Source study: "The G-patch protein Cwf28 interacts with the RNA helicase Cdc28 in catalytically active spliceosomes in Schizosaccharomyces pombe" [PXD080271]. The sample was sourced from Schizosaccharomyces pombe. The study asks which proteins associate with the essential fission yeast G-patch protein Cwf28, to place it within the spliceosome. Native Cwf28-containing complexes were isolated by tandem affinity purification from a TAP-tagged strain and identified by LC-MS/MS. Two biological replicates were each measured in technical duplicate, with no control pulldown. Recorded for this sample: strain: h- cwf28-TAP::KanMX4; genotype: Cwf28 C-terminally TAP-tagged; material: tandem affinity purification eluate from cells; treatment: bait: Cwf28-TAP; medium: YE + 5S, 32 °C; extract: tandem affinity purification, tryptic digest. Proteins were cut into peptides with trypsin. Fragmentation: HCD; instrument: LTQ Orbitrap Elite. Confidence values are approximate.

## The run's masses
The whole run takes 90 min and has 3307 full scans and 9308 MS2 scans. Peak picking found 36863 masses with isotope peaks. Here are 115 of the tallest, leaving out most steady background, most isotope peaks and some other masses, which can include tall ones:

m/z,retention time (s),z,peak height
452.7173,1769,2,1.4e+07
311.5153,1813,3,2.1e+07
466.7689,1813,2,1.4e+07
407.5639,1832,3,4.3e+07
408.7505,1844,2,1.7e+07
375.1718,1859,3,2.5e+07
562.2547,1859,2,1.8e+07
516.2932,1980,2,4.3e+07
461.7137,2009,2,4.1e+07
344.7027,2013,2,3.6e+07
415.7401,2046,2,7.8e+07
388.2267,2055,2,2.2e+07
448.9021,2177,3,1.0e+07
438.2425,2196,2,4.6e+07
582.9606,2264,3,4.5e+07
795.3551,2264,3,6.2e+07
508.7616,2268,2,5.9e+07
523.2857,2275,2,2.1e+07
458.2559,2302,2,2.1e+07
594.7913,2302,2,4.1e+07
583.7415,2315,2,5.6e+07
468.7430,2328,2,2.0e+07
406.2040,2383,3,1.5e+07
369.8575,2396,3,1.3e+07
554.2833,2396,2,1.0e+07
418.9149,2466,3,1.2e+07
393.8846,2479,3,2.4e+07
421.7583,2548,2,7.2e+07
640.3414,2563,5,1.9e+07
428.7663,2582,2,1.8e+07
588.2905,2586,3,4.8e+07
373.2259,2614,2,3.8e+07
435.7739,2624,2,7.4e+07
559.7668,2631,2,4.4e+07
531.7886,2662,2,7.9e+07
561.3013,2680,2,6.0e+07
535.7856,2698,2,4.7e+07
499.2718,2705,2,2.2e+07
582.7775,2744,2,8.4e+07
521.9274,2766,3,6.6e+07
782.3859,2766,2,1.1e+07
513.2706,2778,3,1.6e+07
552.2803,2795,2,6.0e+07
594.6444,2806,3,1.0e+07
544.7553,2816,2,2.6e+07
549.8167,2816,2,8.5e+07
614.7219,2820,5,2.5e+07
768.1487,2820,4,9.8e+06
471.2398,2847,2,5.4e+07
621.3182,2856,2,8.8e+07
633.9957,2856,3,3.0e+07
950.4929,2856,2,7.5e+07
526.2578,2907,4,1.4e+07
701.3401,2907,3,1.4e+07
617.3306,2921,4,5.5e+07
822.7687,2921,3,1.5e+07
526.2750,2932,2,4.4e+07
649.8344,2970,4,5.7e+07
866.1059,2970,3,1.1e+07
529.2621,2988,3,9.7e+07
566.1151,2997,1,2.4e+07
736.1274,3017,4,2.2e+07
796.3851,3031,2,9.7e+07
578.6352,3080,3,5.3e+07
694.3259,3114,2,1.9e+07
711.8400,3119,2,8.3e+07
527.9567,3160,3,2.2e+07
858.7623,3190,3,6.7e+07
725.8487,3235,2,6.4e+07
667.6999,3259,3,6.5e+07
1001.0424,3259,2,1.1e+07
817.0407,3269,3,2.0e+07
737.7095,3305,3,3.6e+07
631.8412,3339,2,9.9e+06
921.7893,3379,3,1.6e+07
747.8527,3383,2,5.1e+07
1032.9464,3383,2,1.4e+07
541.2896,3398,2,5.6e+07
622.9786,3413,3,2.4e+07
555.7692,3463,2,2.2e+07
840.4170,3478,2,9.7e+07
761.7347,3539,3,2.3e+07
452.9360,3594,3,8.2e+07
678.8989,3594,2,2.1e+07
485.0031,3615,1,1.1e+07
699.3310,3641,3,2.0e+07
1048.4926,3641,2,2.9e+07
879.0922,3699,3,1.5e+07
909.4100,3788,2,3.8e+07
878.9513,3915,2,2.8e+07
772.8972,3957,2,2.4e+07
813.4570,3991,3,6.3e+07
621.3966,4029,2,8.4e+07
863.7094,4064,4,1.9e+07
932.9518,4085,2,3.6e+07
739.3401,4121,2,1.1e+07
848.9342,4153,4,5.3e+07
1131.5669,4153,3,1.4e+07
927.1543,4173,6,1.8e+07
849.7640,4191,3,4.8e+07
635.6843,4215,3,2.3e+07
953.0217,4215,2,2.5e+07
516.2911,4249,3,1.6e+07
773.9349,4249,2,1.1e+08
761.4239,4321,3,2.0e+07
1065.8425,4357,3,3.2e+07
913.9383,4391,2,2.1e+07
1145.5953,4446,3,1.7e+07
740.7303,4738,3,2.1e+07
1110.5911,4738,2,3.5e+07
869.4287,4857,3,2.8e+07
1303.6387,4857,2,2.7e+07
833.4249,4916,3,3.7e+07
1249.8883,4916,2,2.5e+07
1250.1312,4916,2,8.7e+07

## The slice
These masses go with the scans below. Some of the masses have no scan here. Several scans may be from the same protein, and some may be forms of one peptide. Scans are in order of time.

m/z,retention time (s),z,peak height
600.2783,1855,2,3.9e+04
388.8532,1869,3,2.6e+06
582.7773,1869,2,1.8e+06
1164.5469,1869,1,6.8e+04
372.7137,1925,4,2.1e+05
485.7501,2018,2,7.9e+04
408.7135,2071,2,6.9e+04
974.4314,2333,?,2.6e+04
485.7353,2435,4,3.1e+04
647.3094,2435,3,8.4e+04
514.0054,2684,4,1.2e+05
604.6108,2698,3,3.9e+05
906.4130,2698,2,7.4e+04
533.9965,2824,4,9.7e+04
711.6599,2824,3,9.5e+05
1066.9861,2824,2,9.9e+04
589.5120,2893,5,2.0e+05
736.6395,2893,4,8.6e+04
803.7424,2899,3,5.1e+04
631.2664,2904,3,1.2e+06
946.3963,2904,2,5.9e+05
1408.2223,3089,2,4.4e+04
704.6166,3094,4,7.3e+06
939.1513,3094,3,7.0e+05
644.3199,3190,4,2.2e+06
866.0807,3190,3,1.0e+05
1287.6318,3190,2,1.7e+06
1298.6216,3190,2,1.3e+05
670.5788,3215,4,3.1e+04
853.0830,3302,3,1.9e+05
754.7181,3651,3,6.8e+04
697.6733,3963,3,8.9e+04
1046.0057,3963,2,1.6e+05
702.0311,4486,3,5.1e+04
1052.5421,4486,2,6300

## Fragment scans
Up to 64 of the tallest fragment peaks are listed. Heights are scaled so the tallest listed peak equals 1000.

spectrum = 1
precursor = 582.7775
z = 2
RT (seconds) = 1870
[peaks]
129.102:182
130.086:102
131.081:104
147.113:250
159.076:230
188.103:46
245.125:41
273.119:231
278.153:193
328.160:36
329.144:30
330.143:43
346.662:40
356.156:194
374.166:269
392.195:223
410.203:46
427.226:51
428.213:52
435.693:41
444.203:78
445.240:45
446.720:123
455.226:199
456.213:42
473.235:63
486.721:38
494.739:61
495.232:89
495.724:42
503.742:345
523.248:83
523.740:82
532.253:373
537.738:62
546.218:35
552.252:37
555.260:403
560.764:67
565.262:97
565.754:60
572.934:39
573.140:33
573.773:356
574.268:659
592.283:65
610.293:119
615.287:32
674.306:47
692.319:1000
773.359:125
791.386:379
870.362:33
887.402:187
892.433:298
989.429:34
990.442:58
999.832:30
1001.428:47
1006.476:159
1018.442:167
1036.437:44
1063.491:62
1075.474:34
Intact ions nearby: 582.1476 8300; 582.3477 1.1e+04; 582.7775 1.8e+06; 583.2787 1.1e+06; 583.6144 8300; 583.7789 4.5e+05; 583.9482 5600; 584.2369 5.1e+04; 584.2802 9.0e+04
Explained peaks:
ion	m/z
y1	147.113
y2	278.153
y3	392.195
y4	555.260
y5	692.319
y5^2+	346.662
y6	791.386
y7	892.433
y7^2+	446.720
y8	1006.476
y8^2+	503.742
y9	1063.491
y9^2+	532.253
b2	159.076
b3	273.119
b4	374.166
b5	473.235
b6	610.293
b7	773.359
b8	887.402
b8^2+	444.203
b9	1018.442
y1-H2O	129.102
y1-NH3	130.086
y8-H2O^2+	494.739
y8-NH3^2+	495.232
y9-H2O^2+	523.248
y9-NH3^2+	523.740
b4-H2O	356.156
b5-H2O	455.226
b5-NH3	456.213
b6-H2O	592.283
b8-NH3^2+	435.693
a2	131.081
a3	245.125
a5	445.240
a9	990.442
prec-H2O^2+	573.773
prec-NH3^2+	574.268
ID: TGNTVHYNMK, 99%

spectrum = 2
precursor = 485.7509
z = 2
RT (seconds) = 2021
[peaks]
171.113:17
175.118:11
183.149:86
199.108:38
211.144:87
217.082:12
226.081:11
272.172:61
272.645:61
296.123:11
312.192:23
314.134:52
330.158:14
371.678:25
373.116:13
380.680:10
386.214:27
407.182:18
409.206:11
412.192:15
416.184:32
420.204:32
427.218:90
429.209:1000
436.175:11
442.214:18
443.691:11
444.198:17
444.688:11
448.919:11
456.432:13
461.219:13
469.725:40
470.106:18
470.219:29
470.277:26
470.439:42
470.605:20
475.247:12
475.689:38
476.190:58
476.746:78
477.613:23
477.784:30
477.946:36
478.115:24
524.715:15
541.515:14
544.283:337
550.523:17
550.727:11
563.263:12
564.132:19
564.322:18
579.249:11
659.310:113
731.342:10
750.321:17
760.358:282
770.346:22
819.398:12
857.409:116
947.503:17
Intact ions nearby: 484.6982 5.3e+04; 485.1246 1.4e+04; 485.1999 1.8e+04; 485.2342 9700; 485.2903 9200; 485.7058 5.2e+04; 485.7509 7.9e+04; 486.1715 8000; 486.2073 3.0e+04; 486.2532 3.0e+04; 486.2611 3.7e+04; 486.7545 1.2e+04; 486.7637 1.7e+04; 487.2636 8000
Explained peaks:
ion	m/z
y1	175.118
y5	544.283
y5^2+	272.645
y6	659.310
y6^2+	330.158
y7	760.358
y7^2+	380.680
y8	857.409
y8^2+	429.209
b2	211.144
b3	312.192
b4	427.218
y7-H2O^2+	371.678
y8-H2O^2+	420.204
b4-H2O	409.206
a2	183.149
prec-H2O^2+	476.746
int(PT-CO)	171.113
int(PT)	199.108
int(TD)	217.082
int(PTD-H2O)	296.123
int(PTD)	314.134
ID: LPTDPQSGR, 99%

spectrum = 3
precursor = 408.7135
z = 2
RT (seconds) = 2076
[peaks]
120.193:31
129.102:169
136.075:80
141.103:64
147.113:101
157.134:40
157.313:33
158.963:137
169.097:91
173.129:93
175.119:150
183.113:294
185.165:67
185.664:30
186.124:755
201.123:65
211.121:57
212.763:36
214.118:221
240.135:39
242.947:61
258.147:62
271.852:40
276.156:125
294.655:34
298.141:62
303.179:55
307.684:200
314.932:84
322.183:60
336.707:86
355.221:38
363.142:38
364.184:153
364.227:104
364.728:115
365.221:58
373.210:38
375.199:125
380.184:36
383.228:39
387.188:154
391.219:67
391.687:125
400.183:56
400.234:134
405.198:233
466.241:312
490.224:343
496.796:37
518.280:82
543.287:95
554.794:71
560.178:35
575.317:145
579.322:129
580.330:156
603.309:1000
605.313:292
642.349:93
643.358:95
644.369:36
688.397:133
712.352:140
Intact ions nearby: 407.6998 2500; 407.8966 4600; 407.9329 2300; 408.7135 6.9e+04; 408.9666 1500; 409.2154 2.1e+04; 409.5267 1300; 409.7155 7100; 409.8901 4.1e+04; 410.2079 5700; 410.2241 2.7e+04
Explained peaks:
ion	m/z
y1	175.119
y3	375.199
y4	490.224
y5	603.309
b2	214.118
a2	186.124
ID: NVIDAER, 60%

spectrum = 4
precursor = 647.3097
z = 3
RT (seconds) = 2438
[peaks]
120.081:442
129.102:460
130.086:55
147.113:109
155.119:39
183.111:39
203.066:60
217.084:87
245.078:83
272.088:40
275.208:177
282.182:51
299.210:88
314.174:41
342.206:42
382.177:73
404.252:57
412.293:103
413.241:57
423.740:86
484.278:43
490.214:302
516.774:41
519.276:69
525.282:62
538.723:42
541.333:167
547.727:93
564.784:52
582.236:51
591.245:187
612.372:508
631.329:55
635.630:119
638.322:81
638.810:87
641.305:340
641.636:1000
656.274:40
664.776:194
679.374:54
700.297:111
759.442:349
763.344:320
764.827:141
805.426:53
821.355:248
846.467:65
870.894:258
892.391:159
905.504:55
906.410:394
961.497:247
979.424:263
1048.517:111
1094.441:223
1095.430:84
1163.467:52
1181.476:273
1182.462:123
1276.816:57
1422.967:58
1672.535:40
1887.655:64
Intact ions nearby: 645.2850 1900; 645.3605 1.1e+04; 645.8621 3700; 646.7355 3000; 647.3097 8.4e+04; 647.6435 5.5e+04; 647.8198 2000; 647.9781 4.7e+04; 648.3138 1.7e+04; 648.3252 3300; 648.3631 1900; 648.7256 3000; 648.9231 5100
Explained peaks:
ion	m/z
y1	147.113
y2	275.208
y3	404.252
y4	519.276
y6	763.344
y6^2+	382.177
y7	892.391
y8	979.424
y8^2+	490.214
y9	1094.441
y9^2+	547.727
y10	1181.476
y10^2+	591.245
y11^2+	664.776
y12^2+	700.297
y13^2+	764.827
y14^2+	821.355
y15^2+	870.894
y16^2+	906.410
b3	299.210
b4	412.293
b5	541.333
b6	612.372
b7	759.442
b8	846.467
b8^2+	423.740
b9	961.497
b10	1048.517
y1-H2O	129.102
y1-NH3	130.086
y9-H2O^2+	538.723
y10-H2O	1163.467
y10-H2O^2+	582.236
y11-NH3^2+	656.274
b2-NH3	183.111
b3-NH3	282.182
prec-H2O^3+	641.305
prec-NH3^3+	641.636
int(SD)	203.066
int(SE)	217.084
int(ED)	245.078
int(LEA)	314.174
int(AVLE)	413.241
imm. F	120.081
ID: KAVLEAFSDSEDEDEKK, 99%

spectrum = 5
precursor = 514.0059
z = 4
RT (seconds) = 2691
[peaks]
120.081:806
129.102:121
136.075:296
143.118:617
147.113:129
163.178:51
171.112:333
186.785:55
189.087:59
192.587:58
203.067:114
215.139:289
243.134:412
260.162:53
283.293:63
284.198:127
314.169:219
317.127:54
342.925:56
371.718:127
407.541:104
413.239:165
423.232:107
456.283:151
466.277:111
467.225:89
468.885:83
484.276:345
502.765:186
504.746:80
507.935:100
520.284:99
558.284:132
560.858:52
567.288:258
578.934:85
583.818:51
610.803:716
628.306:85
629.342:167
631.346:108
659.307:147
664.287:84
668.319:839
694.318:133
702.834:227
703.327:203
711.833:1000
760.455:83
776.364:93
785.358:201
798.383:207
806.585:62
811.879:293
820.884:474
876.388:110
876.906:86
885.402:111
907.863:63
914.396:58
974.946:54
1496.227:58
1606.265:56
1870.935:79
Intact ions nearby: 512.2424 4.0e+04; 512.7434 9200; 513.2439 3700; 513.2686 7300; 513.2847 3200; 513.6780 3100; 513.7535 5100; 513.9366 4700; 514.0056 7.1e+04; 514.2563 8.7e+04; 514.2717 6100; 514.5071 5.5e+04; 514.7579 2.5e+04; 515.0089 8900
Explained peaks:
ion	m/z
y1	147.113
y6	760.455
y8^2+	502.765
y9^2+	567.288
y10^2+	610.803
y10^3+	407.541
y11^2+	668.319
y12^2+	711.833
y13^2+	785.358
y14^2+	820.884
y15^2+	885.402
y16^3+	628.306
b2	171.112
b3	284.198
b4	413.239
b5	484.276
b6	631.346
y1-H2O	129.102
y9-H2O^2+	558.284
y11-H2O^2+	659.307
y12-H2O^2+	702.834
y12-NH3^2+	703.327
y13-H2O^2+	776.364
y14-H2O^2+	811.879
y15-H2O^2+	876.388
y15-NH3^2+	876.906
a2	143.118
a5	456.283
int(SD)	203.067
int(LE-CO)	215.139
int(LE)	243.134
int(LEA)	314.169
imm. F	120.081
ID: AVLEAFSDSEDEDEKKLK, 99%

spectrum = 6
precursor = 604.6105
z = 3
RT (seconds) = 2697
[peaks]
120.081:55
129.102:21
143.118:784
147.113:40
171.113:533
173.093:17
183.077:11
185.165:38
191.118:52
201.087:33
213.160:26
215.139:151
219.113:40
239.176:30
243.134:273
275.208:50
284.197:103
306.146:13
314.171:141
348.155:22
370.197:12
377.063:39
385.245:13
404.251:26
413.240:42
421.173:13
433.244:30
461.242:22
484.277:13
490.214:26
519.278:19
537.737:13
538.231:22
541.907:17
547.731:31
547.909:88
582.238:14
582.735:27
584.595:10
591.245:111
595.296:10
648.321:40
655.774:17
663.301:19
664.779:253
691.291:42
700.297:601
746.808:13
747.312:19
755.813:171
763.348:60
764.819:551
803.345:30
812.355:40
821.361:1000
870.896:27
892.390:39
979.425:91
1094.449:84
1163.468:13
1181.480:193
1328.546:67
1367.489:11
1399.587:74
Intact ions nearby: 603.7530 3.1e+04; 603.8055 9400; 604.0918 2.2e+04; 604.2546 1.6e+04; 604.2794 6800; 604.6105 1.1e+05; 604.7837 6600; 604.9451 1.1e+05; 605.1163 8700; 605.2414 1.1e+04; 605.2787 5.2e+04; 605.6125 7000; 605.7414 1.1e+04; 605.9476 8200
Relative to scan 4, this peptide measures about 128.10 Da lighter. Shared peaks include scan 4's y9^2+, y10, y10^2+, y11^2+, y12^2+, y13^2+, y14^2+ and y15^2+. Moved by the same mass: scan 4's b3 to 171.113 (b2 here), b4 to 284.197 (b3 here), b5 to 413.240 (b4 here), b6 to 484.277 (b5 here).
Explained peaks:
ion	m/z
y1	147.113
y2	275.208
y3	404.251
y4	519.278
y5	648.321
y6	763.348
y7	892.390
y8	979.425
y8^2+	490.214
y9	1094.449
y9^2+	547.731
y10	1181.480
y10^2+	591.245
y11	1328.546
y11^2+	664.779
y12	1399.587
y12^2+	700.297
y13^2+	764.819
y14^2+	821.361
y14^3+	547.909
y15^2+	870.896
b2	171.113
b3	284.197
b4	413.240
b5	484.277
y1-H2O	129.102
y10-H2O	1163.468
y10-H2O^2+	582.238
y10-NH3^2+	582.735
y11-H2O^2+	655.774
y12-H2O^2+	691.291
y13-H2O^2+	755.813
y14-H2O^2+	812.355
a2	143.118
a4	385.245
int(EA-CO)	173.093
int(EA-H2O)	183.077
int(VL-CO)	185.165
int(AF-CO)	191.118
int(EA)	201.087
int(VL)	213.160
int(LE-CO)	215.139
int(AF)	219.113
int(LE)	243.134
int(AFS)	306.146
int(LEA)	314.171
int(EAF)	348.155
int(AFSD)	421.173
int(LEAF)	461.242
imm. F	120.081
ID: AVLEAFSDSEDEDEKK, 99%

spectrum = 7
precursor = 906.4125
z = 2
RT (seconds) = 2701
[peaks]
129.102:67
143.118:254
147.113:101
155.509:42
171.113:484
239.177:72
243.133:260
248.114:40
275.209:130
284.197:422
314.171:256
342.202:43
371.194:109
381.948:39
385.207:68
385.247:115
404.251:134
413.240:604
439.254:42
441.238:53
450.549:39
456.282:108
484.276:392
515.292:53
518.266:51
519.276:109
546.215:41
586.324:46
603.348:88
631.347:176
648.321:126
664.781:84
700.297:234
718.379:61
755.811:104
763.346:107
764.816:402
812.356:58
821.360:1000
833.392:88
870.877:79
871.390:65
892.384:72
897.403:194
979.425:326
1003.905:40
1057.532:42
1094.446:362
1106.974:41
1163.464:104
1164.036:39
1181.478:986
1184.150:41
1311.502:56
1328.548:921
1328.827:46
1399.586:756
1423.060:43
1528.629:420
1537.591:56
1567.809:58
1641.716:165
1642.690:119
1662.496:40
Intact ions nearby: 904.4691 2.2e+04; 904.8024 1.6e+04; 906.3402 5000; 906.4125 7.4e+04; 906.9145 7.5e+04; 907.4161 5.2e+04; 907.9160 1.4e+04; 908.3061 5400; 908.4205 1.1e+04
The same neutral mass as scan 6, in a different charge state and at about the same time. The peaks in common include that scan's y9, y10, y11, y11^2+, y12, y12^2+, y13^2+ and y14^2+.
Explained peaks:
ion	m/z
y1	147.113
y2	275.209
y3	404.251
y4	519.276
y5	648.321
y6	763.346
y7	892.384
y8	979.425
y9	1094.446
y10	1181.478
y11	1328.548
y11^2+	664.781
y12	1399.586
y12^2+	700.297
y13	1528.629
y13^2+	764.816
y14	1641.716
y14^2+	821.360
b2	171.113
b3	284.197
b4	413.240
b5	484.276
b6	631.347
b7	718.379
b8	833.392
y1-H2O	129.102
y10-H2O	1163.464
y13-H2O^2+	755.811
y14-H2O^2+	812.356
a2	143.118
a4	385.247
a5	456.282
a6	603.348
prec-H2O^2+	897.403
int(LE)	243.133
int(LEA)	314.171
int(VLE)	342.202
ID: AVLEAFSDSEDEDEKK, 99%

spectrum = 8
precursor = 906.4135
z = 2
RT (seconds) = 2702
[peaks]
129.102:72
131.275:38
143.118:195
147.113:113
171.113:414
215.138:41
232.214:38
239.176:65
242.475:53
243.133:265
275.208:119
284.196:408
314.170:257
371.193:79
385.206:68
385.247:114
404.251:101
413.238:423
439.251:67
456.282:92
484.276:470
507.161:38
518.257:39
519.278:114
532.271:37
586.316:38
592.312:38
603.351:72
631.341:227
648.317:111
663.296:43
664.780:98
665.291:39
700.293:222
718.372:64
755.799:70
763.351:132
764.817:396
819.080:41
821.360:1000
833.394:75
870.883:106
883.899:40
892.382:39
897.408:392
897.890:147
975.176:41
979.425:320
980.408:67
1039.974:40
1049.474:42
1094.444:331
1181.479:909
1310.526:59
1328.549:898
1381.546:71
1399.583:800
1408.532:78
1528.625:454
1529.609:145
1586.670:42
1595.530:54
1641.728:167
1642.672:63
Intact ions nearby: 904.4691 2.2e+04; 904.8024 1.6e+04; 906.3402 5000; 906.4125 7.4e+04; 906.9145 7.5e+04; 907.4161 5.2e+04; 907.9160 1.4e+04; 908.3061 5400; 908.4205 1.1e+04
Same precursor as scan 7 and at about the same time. Shared peaks include that scan's y11, y11^2+, y12, y12^2+, y13, y13^2+, y14 and y14^2+.
Explained peaks:
ion	m/z
y1	147.113
y2	275.208
y3	404.251
y4	519.278
y5	648.317
y6	763.351
y7	892.382
y8	979.425
y9	1094.444
y10	1181.479
y11	1328.549
y11^2+	664.780
y12	1399.583
y12^2+	700.293
y13	1528.625
y13^2+	764.817
y14	1641.728
y14^2+	821.360
y15^2+	870.883
b2	171.113
b3	284.196
b4	413.238
b5	484.276
b6	631.341
b7	718.372
b8	833.394
b10	1049.474
y1-H2O	129.102
y11-H2O	1310.526
y13-H2O^2+	755.799
a2	143.118
a4	385.247
a5	456.282
a6	603.351
prec-H2O^2+	897.408
prec-NH3^2+	897.890
int(LE-CO)	215.138
int(LE)	243.133
int(LEA)	314.170
ID: AVLEAFSDSEDEDEKK, 99%

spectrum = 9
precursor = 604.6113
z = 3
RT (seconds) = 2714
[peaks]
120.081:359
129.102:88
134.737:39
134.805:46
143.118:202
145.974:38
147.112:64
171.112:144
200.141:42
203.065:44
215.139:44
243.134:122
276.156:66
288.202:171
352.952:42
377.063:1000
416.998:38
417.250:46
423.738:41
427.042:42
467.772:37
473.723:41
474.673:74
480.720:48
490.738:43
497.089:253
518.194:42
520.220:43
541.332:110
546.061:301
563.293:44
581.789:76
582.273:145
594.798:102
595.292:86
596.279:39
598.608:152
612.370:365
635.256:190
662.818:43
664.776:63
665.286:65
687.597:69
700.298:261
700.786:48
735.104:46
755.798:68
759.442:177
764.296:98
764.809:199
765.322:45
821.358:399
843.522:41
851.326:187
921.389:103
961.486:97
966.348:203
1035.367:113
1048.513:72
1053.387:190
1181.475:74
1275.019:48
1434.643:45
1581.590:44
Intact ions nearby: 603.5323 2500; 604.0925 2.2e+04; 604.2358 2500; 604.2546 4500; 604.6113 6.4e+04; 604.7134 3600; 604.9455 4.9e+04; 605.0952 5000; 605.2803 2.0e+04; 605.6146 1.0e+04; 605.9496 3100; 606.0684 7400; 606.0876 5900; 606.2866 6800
Against scan 4, the neutral mass is about 128.10 Da lighter. The peaks in common include that scan's b5, b6, b7, b8^2+, b9, b10 and y1. Shifted by that mass: that scan's y3 to 276.156 (y2 here), y6 to 635.256 (y5 here), y7 to 764.296 (y6 here), y8 to 851.326 (y7 here), y9 to 966.348 (y8 here).
Explained peaks:
ion	m/z
y1	147.112
y2	276.156
y4	520.220
y5	635.256
y6	764.296
y7	851.326
y8	966.348
y9	1053.387
b2	200.141
b5	541.332
b6	612.370
b7	759.442
b8^2+	423.738
b9	961.486
b10	1048.513
y1-H2O	129.102
y8-H2O^2+	474.673
y9-H2O	1035.367
y9-H2O^2+	518.194
prec-H2O^3+	598.608
imm. F	120.081
ID: KAVLEAFSDSEDEDEK, 99%

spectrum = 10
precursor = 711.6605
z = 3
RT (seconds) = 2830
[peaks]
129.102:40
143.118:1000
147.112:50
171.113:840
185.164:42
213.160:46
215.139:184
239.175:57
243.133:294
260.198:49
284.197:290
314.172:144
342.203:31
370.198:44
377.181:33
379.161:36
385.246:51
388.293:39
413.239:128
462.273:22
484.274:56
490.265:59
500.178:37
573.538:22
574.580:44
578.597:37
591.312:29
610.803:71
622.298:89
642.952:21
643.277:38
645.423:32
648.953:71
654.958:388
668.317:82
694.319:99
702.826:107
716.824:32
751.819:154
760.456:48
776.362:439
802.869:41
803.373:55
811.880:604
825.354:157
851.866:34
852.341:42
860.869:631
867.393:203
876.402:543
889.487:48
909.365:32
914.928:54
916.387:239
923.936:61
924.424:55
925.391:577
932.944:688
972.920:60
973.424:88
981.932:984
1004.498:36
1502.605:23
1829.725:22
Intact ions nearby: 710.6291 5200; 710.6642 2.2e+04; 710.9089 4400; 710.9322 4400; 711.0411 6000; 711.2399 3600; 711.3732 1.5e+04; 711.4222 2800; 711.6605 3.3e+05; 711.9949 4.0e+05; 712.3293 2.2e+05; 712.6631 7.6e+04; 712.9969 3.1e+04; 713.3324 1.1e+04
Relative to scan 5, the neutral mass is about 79.97 Da heavier. Recurring here: that scan's b2, b3, b4, b5, y1, y6, y10^2+ and y11^2+. Shifted by that mass, divided by the ion's charge: that scan's y12^2+ to 751.819, y13^2+ to 825.354, y14^2+ to 860.869, y15^2+ to 925.391, y16^3+ to 654.958.
Explained peaks:
ion	m/z
y1	147.112
y2	260.198
y3	388.293
y5	645.423
y6	760.456
y10^2+	610.803
y11^2+	668.317
y12^2+	751.819
y13^2+	825.354
y14^2+	860.869
y15^2+	925.391
y16^2+	981.932
y16^3+	654.958
b2	171.113
b3	284.197
b4	413.239
b5	484.274
y1-H2O	129.102
y12-H3PO4^2+	702.826
y13-H3PO4^2+	776.362
y14-H3PO4^2+	811.880
y14-H2O^2+	851.866
y15-H3PO4^2+	876.402
y15-H2O^2+	916.387
y16-H3PO4^2+	932.944
y16-H2O^2+	972.920
y16-NH3^2+	973.424
a2	143.118
a4	385.246
int(VL-CO)	185.164
int(VL)	213.160
int(LE-CO)	215.139
int(LE)	243.133
int(LEA)	314.172
int(VLE)	342.203
ID: AVLEAFS[Phospho]DSEDEDEKKLK, 99%

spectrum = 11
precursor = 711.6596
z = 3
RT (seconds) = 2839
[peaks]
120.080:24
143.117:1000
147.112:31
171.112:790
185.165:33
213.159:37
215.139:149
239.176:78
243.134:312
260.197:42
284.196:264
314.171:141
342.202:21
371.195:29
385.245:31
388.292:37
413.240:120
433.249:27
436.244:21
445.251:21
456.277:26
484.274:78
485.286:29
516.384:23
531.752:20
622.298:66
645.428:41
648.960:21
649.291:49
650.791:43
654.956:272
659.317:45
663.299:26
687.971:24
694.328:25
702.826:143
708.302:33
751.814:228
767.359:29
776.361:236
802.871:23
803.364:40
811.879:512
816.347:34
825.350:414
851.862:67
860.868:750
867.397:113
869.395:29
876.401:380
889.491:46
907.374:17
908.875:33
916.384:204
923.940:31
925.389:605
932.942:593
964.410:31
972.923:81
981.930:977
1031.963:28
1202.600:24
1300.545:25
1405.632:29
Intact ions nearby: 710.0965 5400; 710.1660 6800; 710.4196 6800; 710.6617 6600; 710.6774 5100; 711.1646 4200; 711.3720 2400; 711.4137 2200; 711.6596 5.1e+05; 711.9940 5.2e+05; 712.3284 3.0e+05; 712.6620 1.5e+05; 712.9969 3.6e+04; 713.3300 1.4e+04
The same precursor as scan 10 and at about the same time. A modification may sit on another residue here, which would move the fragments between the two sites. Recurring here: scan 10's y3, y5, y12^2+, y13^2+, y14^2+, y15^2+, y16^2+ and y16^3+.
Explained peaks:
ion	m/z
y1	147.112
y2	260.197
y3	388.292
y4	516.384
y5	645.428
y7	889.491
y7^2+	445.251
y10	1300.545
y10^2+	650.791
y11^2+	708.302
y12^2+	751.814
y13^2+	825.350
y14^2+	860.868
y15^2+	925.389
y16^2+	981.930
y16^3+	654.956
b2	171.112
b3	284.196
b4	413.240
b5	484.274
y7-H2O^2+	436.244
y10-H3PO4	1202.600
y11-H3PO4^2+	659.317
y12-H3PO4^2+	702.826
y13-H3PO4^2+	776.361
y13-H2O^2+	816.347
y14-H3PO4^2+	811.879
y14-H2O^2+	851.862
y15-H3PO4^2+	876.401
y15-H2O^2+	916.384
y16-H3PO4^2+	932.942
y16-H2O^2+	972.923
a2	143.117
a4	385.245
int(VL-CO)	185.165
int(VL)	213.159
int(LE-CO)	215.139
int(LE)	243.134
int(LEA)	314.171
int(VLE)	342.202
imm. F	120.080
ID: AVLEAFSDS[Phospho]EDEDEKKLK, 95%

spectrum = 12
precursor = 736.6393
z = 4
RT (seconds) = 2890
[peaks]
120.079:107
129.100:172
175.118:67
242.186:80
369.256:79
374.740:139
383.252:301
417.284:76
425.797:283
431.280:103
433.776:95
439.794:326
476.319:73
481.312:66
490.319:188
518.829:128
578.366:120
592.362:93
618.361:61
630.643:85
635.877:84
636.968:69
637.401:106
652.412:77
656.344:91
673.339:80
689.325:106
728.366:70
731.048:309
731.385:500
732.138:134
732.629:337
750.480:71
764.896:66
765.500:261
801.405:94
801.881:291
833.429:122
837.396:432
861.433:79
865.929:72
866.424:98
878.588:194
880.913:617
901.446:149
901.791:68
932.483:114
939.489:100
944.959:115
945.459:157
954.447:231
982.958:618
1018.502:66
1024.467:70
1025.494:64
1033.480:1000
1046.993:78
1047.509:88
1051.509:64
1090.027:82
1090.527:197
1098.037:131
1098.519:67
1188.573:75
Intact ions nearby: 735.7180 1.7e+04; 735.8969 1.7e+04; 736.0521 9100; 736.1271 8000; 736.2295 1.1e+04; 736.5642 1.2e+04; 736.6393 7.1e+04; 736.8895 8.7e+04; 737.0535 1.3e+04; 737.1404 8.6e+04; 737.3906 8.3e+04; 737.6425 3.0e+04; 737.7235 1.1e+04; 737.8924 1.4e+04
Explained peaks:
ion	m/z
y1	175.118
y8	1051.509
y9	1188.573
y13^2+	801.881
y14^2+	837.396
y15^2+	880.913
y16^2+	954.447
y17^2+	982.958
y18^2+	1033.480
y18^3+	689.325
y19^2+	1090.027
b2	242.186
b6	652.412
b7	765.500
b7^2+	383.252
b8	878.588
b8^2+	439.794
b9^2+	490.319
b10^2+	518.829
b11^2+	592.362
b12^2+	635.877
y18-H2O^2+	1024.467
b7-NH3^2+	374.740
b8-NH3^2+	431.280
b9-H2O^2+	481.312
prec-H2O^4+	732.138
imm. F	120.079
y19^2+ isotope	1090.527
ID: KLKGPQLITGFSAEEGVHYQNETIQR, 90%

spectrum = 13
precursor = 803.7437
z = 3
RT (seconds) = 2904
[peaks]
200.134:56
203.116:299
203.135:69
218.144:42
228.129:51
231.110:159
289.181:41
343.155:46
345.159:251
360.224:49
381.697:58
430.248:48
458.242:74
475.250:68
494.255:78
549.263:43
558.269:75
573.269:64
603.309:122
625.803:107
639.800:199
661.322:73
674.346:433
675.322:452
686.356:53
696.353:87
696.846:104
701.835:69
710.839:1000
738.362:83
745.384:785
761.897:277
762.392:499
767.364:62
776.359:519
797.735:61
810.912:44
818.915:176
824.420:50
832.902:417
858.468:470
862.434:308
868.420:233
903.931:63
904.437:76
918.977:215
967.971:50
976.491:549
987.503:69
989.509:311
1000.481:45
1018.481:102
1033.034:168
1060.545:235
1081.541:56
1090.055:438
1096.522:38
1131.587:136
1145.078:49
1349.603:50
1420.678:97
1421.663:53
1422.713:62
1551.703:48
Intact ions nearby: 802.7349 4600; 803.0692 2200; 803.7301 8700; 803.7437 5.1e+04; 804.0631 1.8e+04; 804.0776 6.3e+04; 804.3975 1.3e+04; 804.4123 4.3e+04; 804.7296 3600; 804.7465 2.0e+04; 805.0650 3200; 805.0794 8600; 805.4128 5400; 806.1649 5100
Explained peaks:
ion	m/z
y6	762.392
y6^2+	381.697
y8	987.503
y8^2+	494.255
y13^2+	761.897
y14^2+	818.915
y15^2+	862.434
y16^2+	918.977
y17^2+	976.491
y18^2+	1033.034
y19^2+	1090.055
b3	345.159
b4	458.242
b5	573.269
b6	686.356
b13	1422.713
b15^2+	824.420
y17-NH3^2+	967.971
y19-NH3^2+	1081.541
a4	430.248
prec-H2O^3+	797.735
ID: MVNLDLSNPRPANPQPYAQQR, 90%

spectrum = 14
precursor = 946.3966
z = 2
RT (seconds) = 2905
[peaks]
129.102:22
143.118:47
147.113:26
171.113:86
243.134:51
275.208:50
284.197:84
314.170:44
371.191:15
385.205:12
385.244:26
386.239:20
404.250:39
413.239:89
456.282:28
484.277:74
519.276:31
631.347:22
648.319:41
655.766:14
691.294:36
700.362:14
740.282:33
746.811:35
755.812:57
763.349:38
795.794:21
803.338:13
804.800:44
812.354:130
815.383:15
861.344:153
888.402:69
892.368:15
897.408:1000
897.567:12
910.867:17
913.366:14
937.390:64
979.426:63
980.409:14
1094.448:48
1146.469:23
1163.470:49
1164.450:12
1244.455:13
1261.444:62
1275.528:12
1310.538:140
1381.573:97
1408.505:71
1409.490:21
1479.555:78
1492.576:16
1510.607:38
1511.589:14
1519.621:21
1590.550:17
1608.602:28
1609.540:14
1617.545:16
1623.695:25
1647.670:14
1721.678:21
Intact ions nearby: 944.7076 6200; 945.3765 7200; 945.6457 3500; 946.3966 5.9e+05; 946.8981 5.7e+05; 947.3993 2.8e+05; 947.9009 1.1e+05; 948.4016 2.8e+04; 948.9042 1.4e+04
Against scan 8, the neutral mass is about 79.97 Da heavier. Shared peaks include that scan's y1, y2, y3, y4, y5, y6, y8 and y9. Shifted by that mass, divided by the ion's charge: that scan's b8 to 913.366, y10 to 1261.444, y11 to 1408.505, y12 to 1479.555, y12^2+ to 740.282.
Explained peaks:
ion	m/z
y1	147.113
y2	275.208
y3	404.250
y4	519.276
y5	648.319
y6	763.349
y8	979.426
y9	1094.448
y10	1261.444
y11	1408.505
y12	1479.555
y12^2+	740.282
y13	1608.602
y13^2+	804.800
y14	1721.678
y14^2+	861.344
y15^2+	910.867
b2	171.113
b3	284.197
b4	413.239
b5	484.277
b6	631.347
b8	913.366
y1-H2O	129.102
y3-H2O	386.239
y10-H3PO4	1163.470
y11-H3PO4	1310.538
y11-H3PO4^2+	655.766
y12-H3PO4	1381.573
y12-H3PO4^2+	691.294
y13-H3PO4	1510.607
y13-H3PO4^2+	755.812
y13-H2O^2+	795.794
y14-H3PO4	1623.695
y14-H3PO4^2+	812.354
b7-H3PO4	700.362
b8-H3PO4	815.383
b12-H3PO4	1275.528
b14-H3PO4	1519.621
a2	143.118
a4	385.244
a5	456.282
prec-H3PO4^2+	897.408
prec-H2O^2+	937.390
int(LE)	243.134
int(LEA)	314.170
ID: AVLEAFS[Phospho]DSEDEDEKK, 99%

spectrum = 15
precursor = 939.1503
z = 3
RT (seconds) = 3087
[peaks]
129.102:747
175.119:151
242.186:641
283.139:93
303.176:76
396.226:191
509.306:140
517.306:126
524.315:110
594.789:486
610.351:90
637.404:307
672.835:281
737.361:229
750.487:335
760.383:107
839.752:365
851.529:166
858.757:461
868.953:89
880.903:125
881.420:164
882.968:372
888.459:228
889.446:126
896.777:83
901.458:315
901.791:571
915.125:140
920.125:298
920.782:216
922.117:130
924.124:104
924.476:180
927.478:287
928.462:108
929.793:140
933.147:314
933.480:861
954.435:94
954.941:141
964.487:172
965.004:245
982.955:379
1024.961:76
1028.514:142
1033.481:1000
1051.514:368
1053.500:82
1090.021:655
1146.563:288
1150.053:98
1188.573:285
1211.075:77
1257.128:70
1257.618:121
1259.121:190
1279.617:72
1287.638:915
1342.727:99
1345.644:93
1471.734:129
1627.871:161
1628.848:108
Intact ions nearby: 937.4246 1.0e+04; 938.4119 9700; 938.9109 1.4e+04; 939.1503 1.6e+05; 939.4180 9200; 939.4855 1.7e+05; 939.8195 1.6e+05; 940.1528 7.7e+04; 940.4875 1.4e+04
Against scan 12, this peptide measures about 128.10 Da lighter. The peaks in common include scan 12's y1, y8, y9, y15^2+, y16^2+, y17^2+, y18^2+ and y19^2+. Moved by the same mass: scan 12's b6 to 524.315 (b5 here), b7 to 637.404 (b6 here), b8 to 750.487 (b7 here).
Explained peaks:
ion	m/z
y1	175.119
y2	303.176
y4	517.306
y6	760.383
y7	888.459
y8	1051.514
y9	1188.573
y9^2+	594.789
y10	1287.638
y11^2+	672.835
y12^2+	737.361
y15^2+	880.903
y16^2+	954.435
y17^2+	982.955
y18^2+	1033.481
y19^2+	1090.021
y20^2+	1146.563
y22^2+	1259.121
y22^3+	839.752
y23^3+	858.757
y24^3+	901.458
b2	242.186
b5	524.315
b6	637.404
b7	750.487
b8	851.529
b13	1342.727
b16	1627.871
b17^2+	882.968
b18^2+	964.487
b19^2+	1028.514
b21^2+	1150.053
b23^2+	1257.128
y18-NH3^2+	1024.961
prec-H2O^3+	933.147
prec-NH3^3+	933.480
int(GPQ)	283.139
int(GPQL)	396.226
int(PQLITG)	610.351
y24^3+ isotope	901.791
y16^2+ isotope	954.941
ID: LKGPQLITGFSAEEGVHYQNETIQR, 99%

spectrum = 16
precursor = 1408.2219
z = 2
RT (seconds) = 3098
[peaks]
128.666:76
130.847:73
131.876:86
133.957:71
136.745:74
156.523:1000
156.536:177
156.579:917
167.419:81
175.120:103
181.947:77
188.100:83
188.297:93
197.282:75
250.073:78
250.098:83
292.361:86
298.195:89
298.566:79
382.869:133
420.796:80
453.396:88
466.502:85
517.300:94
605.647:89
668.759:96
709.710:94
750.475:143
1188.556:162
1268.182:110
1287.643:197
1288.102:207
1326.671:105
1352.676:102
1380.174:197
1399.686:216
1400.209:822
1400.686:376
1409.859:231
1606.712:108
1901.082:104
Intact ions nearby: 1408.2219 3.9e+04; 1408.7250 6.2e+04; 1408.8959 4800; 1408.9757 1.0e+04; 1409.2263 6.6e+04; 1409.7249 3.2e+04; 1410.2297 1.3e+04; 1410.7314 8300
The same neutral mass as scan 15, at another charge and at about the same time. Shared peaks include scan 15's b7, y4 and y9.
Explained peaks:
ion	m/z
y4	517.300
y9	1188.556
b7	750.475
prec-NH3^2+	1399.686
ID: LKGPQLITGFSAEEGVHYQNETIQR, 60%

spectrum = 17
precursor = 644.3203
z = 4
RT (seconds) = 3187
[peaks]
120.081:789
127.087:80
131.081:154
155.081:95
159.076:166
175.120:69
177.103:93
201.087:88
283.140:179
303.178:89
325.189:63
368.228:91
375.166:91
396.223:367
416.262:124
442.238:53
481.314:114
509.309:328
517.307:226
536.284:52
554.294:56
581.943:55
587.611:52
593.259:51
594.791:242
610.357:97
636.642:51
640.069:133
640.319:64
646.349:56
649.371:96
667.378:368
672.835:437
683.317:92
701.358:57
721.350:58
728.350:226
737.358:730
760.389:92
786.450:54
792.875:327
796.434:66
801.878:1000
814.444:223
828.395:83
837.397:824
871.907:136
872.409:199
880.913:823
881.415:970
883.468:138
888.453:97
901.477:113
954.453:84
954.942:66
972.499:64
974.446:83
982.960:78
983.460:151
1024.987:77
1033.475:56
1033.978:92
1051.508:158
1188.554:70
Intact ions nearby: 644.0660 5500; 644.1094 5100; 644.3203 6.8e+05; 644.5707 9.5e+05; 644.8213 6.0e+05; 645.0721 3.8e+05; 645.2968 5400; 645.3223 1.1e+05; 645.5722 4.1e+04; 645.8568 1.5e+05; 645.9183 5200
Compared with scan 15, the neutral mass is about 241.18 Da lighter. Recurring here: that scan's y8, y9^2+, y11^2+, y12^2+, y15^2+, y16^2+, y17^2+ and y18^2+. Moved by the same mass: scan 15's b5 to 283.140 (b3 here), b6 to 396.223 (b4 here), b7 to 509.309 (b5 here), b8 to 610.357 (b6 here).
Explained peaks:
ion	m/z
y1	175.120
y2	303.178
y3	416.262
y4	517.307
y5	646.349
y6	760.389
y7	888.453
y8	1051.508
y9^2+	594.791
y11^2+	672.835
y12^2+	737.358
y13^2+	801.878
y14^2+	837.397
y15^2+	880.913
y15^3+	587.611
y16^2+	954.453
y16^3+	636.642
y17^2+	982.960
y18^2+	1033.475
b2	155.081
b3	283.140
b4	396.223
b5	509.309
b6	610.357
b7	667.378
b8	814.444
b9	901.477
y12-H2O^2+	728.350
y13-H2O^2+	792.875
y14-H2O^2+	828.395
y15-H2O^2+	871.907
y15-NH3^2+	872.409
y17-NH3^2+	974.446
b7-H2O	649.371
b8-H2O	796.434
b9-H2O	883.468
a2	127.087
a4	368.228
a5	481.314
a8	786.450
prec-NH3^4+	640.069
int(TG-CO)	131.081
int(TG)	159.076
int(AE)	201.087
imm. F	120.081
prec-NH3^4+ isotope	640.319
y15^2+ isotope	881.415
y17^2+ isotope	983.460
y18^2+ isotope	1033.978
ID: GPQLITGFSAEEGVHYQNETIQR, 95%

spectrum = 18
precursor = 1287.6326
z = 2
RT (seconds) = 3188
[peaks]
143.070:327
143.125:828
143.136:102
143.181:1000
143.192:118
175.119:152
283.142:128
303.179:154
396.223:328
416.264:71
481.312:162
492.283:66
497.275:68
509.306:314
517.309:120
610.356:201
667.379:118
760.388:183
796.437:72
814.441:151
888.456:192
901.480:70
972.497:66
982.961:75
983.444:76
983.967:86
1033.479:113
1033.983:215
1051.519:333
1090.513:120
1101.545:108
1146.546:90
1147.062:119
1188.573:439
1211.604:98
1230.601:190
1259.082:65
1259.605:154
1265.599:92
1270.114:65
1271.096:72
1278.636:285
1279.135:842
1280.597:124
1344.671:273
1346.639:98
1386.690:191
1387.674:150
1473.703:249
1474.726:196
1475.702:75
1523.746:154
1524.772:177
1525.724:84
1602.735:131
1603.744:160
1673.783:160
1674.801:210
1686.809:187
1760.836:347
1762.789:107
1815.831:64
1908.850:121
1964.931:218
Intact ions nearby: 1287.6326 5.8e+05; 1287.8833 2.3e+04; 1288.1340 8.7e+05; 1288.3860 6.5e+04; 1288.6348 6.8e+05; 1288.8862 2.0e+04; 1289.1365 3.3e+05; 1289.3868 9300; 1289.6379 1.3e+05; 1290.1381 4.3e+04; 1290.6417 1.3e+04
The same neutral mass as scan 17, in a different charge state and at about the same time. Shared peaks include that scan's y2, y3, y4, y6, y7, y8, y17^2+ and y18^2+.
Explained peaks:
ion	m/z
y1	175.119
y2	303.179
y3	416.264
y4	517.309
y6	760.388
y7	888.456
y8	1051.519
y9	1188.573
y11	1344.671
y12	1473.703
y13	1602.735
y14	1673.783
y15	1760.836
y17	1964.931
y17^2+	982.961
y18^2+	1033.479
y20^2+	1146.546
b3	283.142
b4	396.223
b5	509.306
b6	610.356
b7	667.379
b8	814.441
b9	901.480
b10	972.497
b11	1101.545
b12	1230.601
b14	1386.690
b15	1523.746
b16	1686.809
b5-NH3	492.283
b8-H2O	796.437
a5	481.312
prec-H2O^2+	1278.636
prec-NH3^2+	1279.135
y18^2+ isotope	1033.983
y13 isotope	1603.744
ID: GPQLITGFSAEEGVHYQNETIQR, 99%

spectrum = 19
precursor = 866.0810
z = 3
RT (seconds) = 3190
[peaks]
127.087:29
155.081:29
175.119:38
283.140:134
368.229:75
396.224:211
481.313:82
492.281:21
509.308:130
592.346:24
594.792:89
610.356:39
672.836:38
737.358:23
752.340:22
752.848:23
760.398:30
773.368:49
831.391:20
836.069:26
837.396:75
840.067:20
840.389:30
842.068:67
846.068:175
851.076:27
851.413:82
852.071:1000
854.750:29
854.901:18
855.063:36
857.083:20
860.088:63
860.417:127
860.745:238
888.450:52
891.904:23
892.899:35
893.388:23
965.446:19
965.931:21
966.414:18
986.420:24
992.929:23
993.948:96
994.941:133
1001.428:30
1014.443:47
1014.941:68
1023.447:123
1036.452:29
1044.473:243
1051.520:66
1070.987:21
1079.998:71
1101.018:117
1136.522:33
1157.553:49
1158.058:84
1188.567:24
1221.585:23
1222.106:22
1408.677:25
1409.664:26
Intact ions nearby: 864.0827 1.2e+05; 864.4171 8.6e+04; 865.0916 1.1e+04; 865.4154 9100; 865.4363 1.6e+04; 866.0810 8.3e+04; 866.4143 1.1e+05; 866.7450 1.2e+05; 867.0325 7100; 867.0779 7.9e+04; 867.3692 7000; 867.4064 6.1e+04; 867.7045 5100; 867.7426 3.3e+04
Compared with scan 17, the neutral mass is about 21.97 Da heavier. Recurring here: that scan's b6, y1, y6, y7, y8, y9^2+, y11^2+ and y12^2+. Shifted by that mass, divided by the ion's charge: scan 17's y15^2+ to 891.904, y16^2+ to 965.446, y17^2+ to 993.948, y18^2+ to 1044.473.
Explained peaks:
ion	m/z
y1	175.119
y6	760.398
y7	888.450
y8	1051.520
y9	1188.567
y9^2+	594.792
y11^2+	672.836
y12^2+	737.358
y15^2+	891.904
y16^2+	965.446
y17^2+	993.948
y18^2+	1044.473
y19^2+	1101.018
y20^2+	1157.553
y21^2+	1221.585
b2	155.081
b3	283.140
b4	396.224
b5	509.308
b6	610.356
b14	1408.677
b15^2+	773.368
b16^2+	854.901
b5-NH3	492.281
b6-H2O	592.346
a2	127.087
a4	368.229
a5	481.313
prec-H2O^3+	860.088
prec-NH3^3+	860.417
prec-NH3^3+ isotope	860.745
y20^2+ isotope	1158.058
ID: GPQLITGFSAEEGVHYQNETIQR with a sodium ion in place of a proton (+21.982 Da); the site is not settled, 90%

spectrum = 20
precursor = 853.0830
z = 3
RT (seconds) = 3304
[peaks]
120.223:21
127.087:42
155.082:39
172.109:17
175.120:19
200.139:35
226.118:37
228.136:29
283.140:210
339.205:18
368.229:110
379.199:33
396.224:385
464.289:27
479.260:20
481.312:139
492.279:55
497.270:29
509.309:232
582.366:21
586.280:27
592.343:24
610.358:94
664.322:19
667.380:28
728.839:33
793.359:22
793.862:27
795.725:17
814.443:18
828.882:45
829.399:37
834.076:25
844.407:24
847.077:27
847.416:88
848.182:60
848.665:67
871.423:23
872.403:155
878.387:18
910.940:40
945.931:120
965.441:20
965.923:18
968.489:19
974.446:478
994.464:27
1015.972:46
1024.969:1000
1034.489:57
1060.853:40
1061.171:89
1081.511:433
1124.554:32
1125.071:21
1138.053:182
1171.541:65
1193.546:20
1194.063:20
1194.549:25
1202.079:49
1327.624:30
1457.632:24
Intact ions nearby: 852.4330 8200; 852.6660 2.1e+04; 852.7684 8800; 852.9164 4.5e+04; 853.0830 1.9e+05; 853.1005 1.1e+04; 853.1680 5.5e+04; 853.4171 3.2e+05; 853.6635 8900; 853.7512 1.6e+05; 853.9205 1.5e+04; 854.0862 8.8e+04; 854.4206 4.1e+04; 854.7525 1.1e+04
Explained peaks:
ion	m/z
y1	175.120
y7	871.423
y8	1034.489
y9	1171.541
y9^2+	586.280
y11	1327.624
y11^2+	664.322
y12^2+	728.839
y13^2+	793.359
y14^2+	828.882
y15^2+	872.403
y16^2+	945.931
y17^2+	974.446
y18^2+	1024.969
y19^2+	1081.511
y20^2+	1138.053
y21^2+	1202.079
y22^3+	834.076
b2	155.082
b3	283.140
b4	396.224
b5	509.309
b6	610.358
b7	667.380
b8	814.443
y17-H2O^2+	965.441
y17-NH3^2+	965.923
y18-H2O^2+	1015.972
b4-NH3	379.199
b5-NH3	492.279
b6-H2O	592.343
a2	127.087
a4	368.229
a5	481.312
prec-H2O^3+	847.077
prec-NH3^3+	847.416
int(PQ)	226.118
int(PQL)	339.205
y13^2+ isotope	793.862
ID: GPQLITGFSAEEGVHYQN[Ammonia-loss]ETIQR, 30% or GPQLITGFSAEEGVHYQ[Ammonia-loss]NETIQR, 20% or GPQLITGFSAEEGVHYQNETIQ[Ammonia-loss]R, 20%

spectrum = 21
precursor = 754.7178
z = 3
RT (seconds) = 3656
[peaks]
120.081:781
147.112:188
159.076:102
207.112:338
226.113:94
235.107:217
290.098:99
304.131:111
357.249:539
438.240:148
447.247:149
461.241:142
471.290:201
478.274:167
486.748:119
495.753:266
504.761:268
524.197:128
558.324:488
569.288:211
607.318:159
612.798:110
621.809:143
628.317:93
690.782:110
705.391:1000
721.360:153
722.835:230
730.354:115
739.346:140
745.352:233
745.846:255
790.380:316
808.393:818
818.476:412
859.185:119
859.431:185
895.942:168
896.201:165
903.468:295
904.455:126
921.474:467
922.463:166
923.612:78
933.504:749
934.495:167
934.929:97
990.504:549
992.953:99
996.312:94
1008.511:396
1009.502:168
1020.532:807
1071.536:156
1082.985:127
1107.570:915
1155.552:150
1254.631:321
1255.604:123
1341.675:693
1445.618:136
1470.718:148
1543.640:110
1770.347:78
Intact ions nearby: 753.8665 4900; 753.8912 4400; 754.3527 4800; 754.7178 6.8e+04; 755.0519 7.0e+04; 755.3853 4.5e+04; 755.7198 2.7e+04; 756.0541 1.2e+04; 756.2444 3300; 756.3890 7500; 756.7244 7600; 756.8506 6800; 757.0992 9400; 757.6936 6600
Explained peaks:
ion	m/z
y1	147.112
y3	357.249
y4	471.290
y5	558.324
y6	705.391
y7	818.476
y8	933.504
y9	1020.532
y10	1107.570
y11	1254.631
y12	1341.675
b4	478.274
b5	607.318
b6	721.360
b7	808.393
b8	921.474
b8^2+	461.241
b9	1008.511
b9^2+	504.761
b11^2+	621.809
b13^2+	722.835
y18-NH3^2+	1009.502
b7-H2O	790.380
b8-H2O	903.468
b8-NH3	904.455
b9-H2O	990.504
b9-H2O^2+	495.753
b10-H2O^2+	569.288
b11-H2O^2+	612.798
int(SF-CO)	207.112
int(SF)	235.107
int(SSD)	290.098
imm. F	120.081
ID: LNHIENSISFSSDLFSNPIK, 99%

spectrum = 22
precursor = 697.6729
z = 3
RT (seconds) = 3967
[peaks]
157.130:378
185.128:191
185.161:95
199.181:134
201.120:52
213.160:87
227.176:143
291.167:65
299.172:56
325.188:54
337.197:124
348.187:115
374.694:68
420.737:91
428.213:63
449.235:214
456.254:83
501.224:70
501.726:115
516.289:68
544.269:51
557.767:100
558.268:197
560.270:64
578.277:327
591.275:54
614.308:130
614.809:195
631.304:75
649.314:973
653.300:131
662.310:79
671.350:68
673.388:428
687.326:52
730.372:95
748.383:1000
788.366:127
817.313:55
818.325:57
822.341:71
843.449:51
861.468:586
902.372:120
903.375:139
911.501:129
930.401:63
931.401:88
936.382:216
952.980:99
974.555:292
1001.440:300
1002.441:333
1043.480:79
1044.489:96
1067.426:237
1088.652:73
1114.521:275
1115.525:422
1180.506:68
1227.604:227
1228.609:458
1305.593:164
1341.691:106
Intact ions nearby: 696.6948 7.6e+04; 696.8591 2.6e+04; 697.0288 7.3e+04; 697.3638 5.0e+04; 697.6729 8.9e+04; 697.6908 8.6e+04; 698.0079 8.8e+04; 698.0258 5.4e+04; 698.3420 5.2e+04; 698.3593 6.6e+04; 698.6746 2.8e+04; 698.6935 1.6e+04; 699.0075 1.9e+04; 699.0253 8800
Explained peaks:
ion	m/z
y6	591.275
y7	662.310
y8	822.341
y9	936.382
y10	1067.426
y11	1180.506
y15^2+	788.366
b5	516.289
b9	911.501
y2-NH3	201.120
ID: MTLGLPVQAIMNC[Carbamidomethyl]ADNSGAK, 90%

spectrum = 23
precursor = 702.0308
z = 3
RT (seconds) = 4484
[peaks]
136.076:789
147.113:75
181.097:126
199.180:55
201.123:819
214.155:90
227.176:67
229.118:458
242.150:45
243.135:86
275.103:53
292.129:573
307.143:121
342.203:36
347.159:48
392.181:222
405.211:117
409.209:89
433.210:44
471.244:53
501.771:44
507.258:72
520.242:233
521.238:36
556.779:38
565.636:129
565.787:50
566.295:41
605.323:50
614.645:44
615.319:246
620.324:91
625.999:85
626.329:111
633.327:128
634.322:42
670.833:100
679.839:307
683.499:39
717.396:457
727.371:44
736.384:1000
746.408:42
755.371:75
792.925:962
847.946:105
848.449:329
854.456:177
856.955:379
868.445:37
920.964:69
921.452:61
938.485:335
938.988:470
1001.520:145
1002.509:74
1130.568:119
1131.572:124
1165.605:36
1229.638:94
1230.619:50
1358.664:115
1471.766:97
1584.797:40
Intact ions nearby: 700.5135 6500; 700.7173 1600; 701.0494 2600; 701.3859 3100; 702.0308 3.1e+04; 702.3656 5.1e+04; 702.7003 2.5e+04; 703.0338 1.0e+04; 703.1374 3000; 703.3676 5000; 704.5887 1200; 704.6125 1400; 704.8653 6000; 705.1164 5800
Explained peaks:
ion	m/z
y1	147.113
y2	307.143
y4	507.258
y6	717.396
y7	854.456
y8	1001.520
y9	1130.568
y9^2+	565.787
y10	1229.638
y10^2+	615.319
y11	1358.664
y11^2+	679.839
y12	1471.766
y12^2+	736.384
y13^2+	792.925
y14^2+	856.955
y15^2+	938.485
b2	229.118
b3	392.181
b4	520.242
b5	633.327
b6	746.408
y9-H2O^2+	556.779
y11-H2O^2+	670.833
y12-H2O^2+	727.371
y14-H2O^2+	847.946
y14-NH3^2+	848.449
a2	201.123
int(IL-CO)	199.180
int(QI-CO)	214.155
int(IL)	227.176
int(QI)	242.150
int(LE)	243.135
int(YQ)	292.129
int(LEV)	342.203
int(LYQ)	405.211
int(LEVE)	471.244
imm. Y	136.076
y15^2+ isotope	938.988
y9 isotope	1131.572
ID: DLYQILEVEFHPLSIC[Carbamidomethyl]K, 99%

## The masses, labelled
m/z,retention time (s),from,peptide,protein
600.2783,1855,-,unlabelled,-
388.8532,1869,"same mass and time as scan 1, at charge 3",TGNTVHYNMK,rpl39
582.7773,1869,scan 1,TGNTVHYNMK,rpl39
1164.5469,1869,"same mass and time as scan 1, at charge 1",TGNTVHYNMK,rpl39
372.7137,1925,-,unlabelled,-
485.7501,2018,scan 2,LPTDPQSGR,gar2
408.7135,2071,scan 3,NVIDAER (uncertain),"tif32, if the peptide is right"
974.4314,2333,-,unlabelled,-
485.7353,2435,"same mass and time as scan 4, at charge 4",KAVLEAFSDSEDEDEKK,cwf28
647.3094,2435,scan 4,KAVLEAFSDSEDEDEKK,cwf28
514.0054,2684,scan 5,AVLEAFSDSEDEDEKKLK,cwf28
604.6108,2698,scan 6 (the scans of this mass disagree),AVLEAFSDSEDEDEKK,cwf28
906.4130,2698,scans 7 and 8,AVLEAFSDSEDEDEKK,cwf28
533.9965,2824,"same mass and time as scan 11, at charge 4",AVLEAFSDS[Phospho]EDEDEKKLK,cwf28
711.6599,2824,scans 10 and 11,AVLEAFS[Phospho]DSEDEDEKKLK,cwf28
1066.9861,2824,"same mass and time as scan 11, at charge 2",AVLEAFSDS[Phospho]EDEDEKKLK,cwf28
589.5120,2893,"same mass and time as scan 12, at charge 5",KLKGPQLITGFSAEEGVHYQNETIQR,cwf28
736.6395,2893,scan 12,KLKGPQLITGFSAEEGVHYQNETIQR,cwf28
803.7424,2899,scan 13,MVNLDLSNPRPANPQPYAQQR,gar2
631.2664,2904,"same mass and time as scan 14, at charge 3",AVLEAFS[Phospho]DSEDEDEKK,cwf28
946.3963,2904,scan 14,AVLEAFS[Phospho]DSEDEDEKK,cwf28
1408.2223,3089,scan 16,LKGPQLITGFSAEEGVHYQNETIQR (uncertain),"cwf28, if the peptide is right"
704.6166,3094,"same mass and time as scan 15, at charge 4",LKGPQLITGFSAEEGVHYQNETIQR,cwf28
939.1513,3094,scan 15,LKGPQLITGFSAEEGVHYQNETIQR,cwf28
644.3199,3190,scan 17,GPQLITGFSAEEGVHYQNETIQR,cwf28
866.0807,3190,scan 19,GPQLITGFSAEEGVHYQNETIQR + a sodium ion in place of a proton (+21.982 Da) (site open),cwf28
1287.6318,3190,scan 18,GPQLITGFSAEEGVHYQNETIQR,cwf28
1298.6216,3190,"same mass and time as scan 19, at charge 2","GPQLITGFSAEEGVHYQNETIQR, carrying a sodium ion in place of a proton (+21.982 Da) at an undetermined site",cwf28
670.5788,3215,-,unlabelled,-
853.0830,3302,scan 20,GPQLITGFSAEEGVHYQN[Ammonia-loss]ETIQR (only a guess),"cwf28, if the peptide is right"
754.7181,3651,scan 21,LNHIENSISFSSDLFSNPIK,tif32
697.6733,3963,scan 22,MTLGLPVQAIMNC[Carbamidomethyl]ADNSGAK,rpl2301
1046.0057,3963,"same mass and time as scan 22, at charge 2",MTLGLPVQAIMNC[Carbamidomethyl]ADNSGAK,rpl2301
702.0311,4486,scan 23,DLYQILEVEFHPLSIC[Carbamidomethyl]K,tif32
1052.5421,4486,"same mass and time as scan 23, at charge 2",DLYQILEVEFHPLSIC[Carbamidomethyl]K,tif32

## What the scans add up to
- Scans 2 and 13: 2 peptides of Protein gar2 (gar2, P41891). These scans cover residues 333-353 and 397-405 of its 500 residues.
- Scans 4, 5, 6, 7, 8, 9, 10, 11, 12, 14, 15, 17, 18 and 19: 7 peptides of Pre-mRNA-splicing factor cwf28 (cwf28, O43031). These scans cover residues 4-45 of its 381 residues. Scans 16 and 20 may belong here too.
- Scans 21 and 23: 2 peptides of Eukaryotic translation initiation factor 3 subunit A (tif32, O74760). These scans cover residues 382-398 and 478-497 of its 932 residues. Scan 3 may belong here too.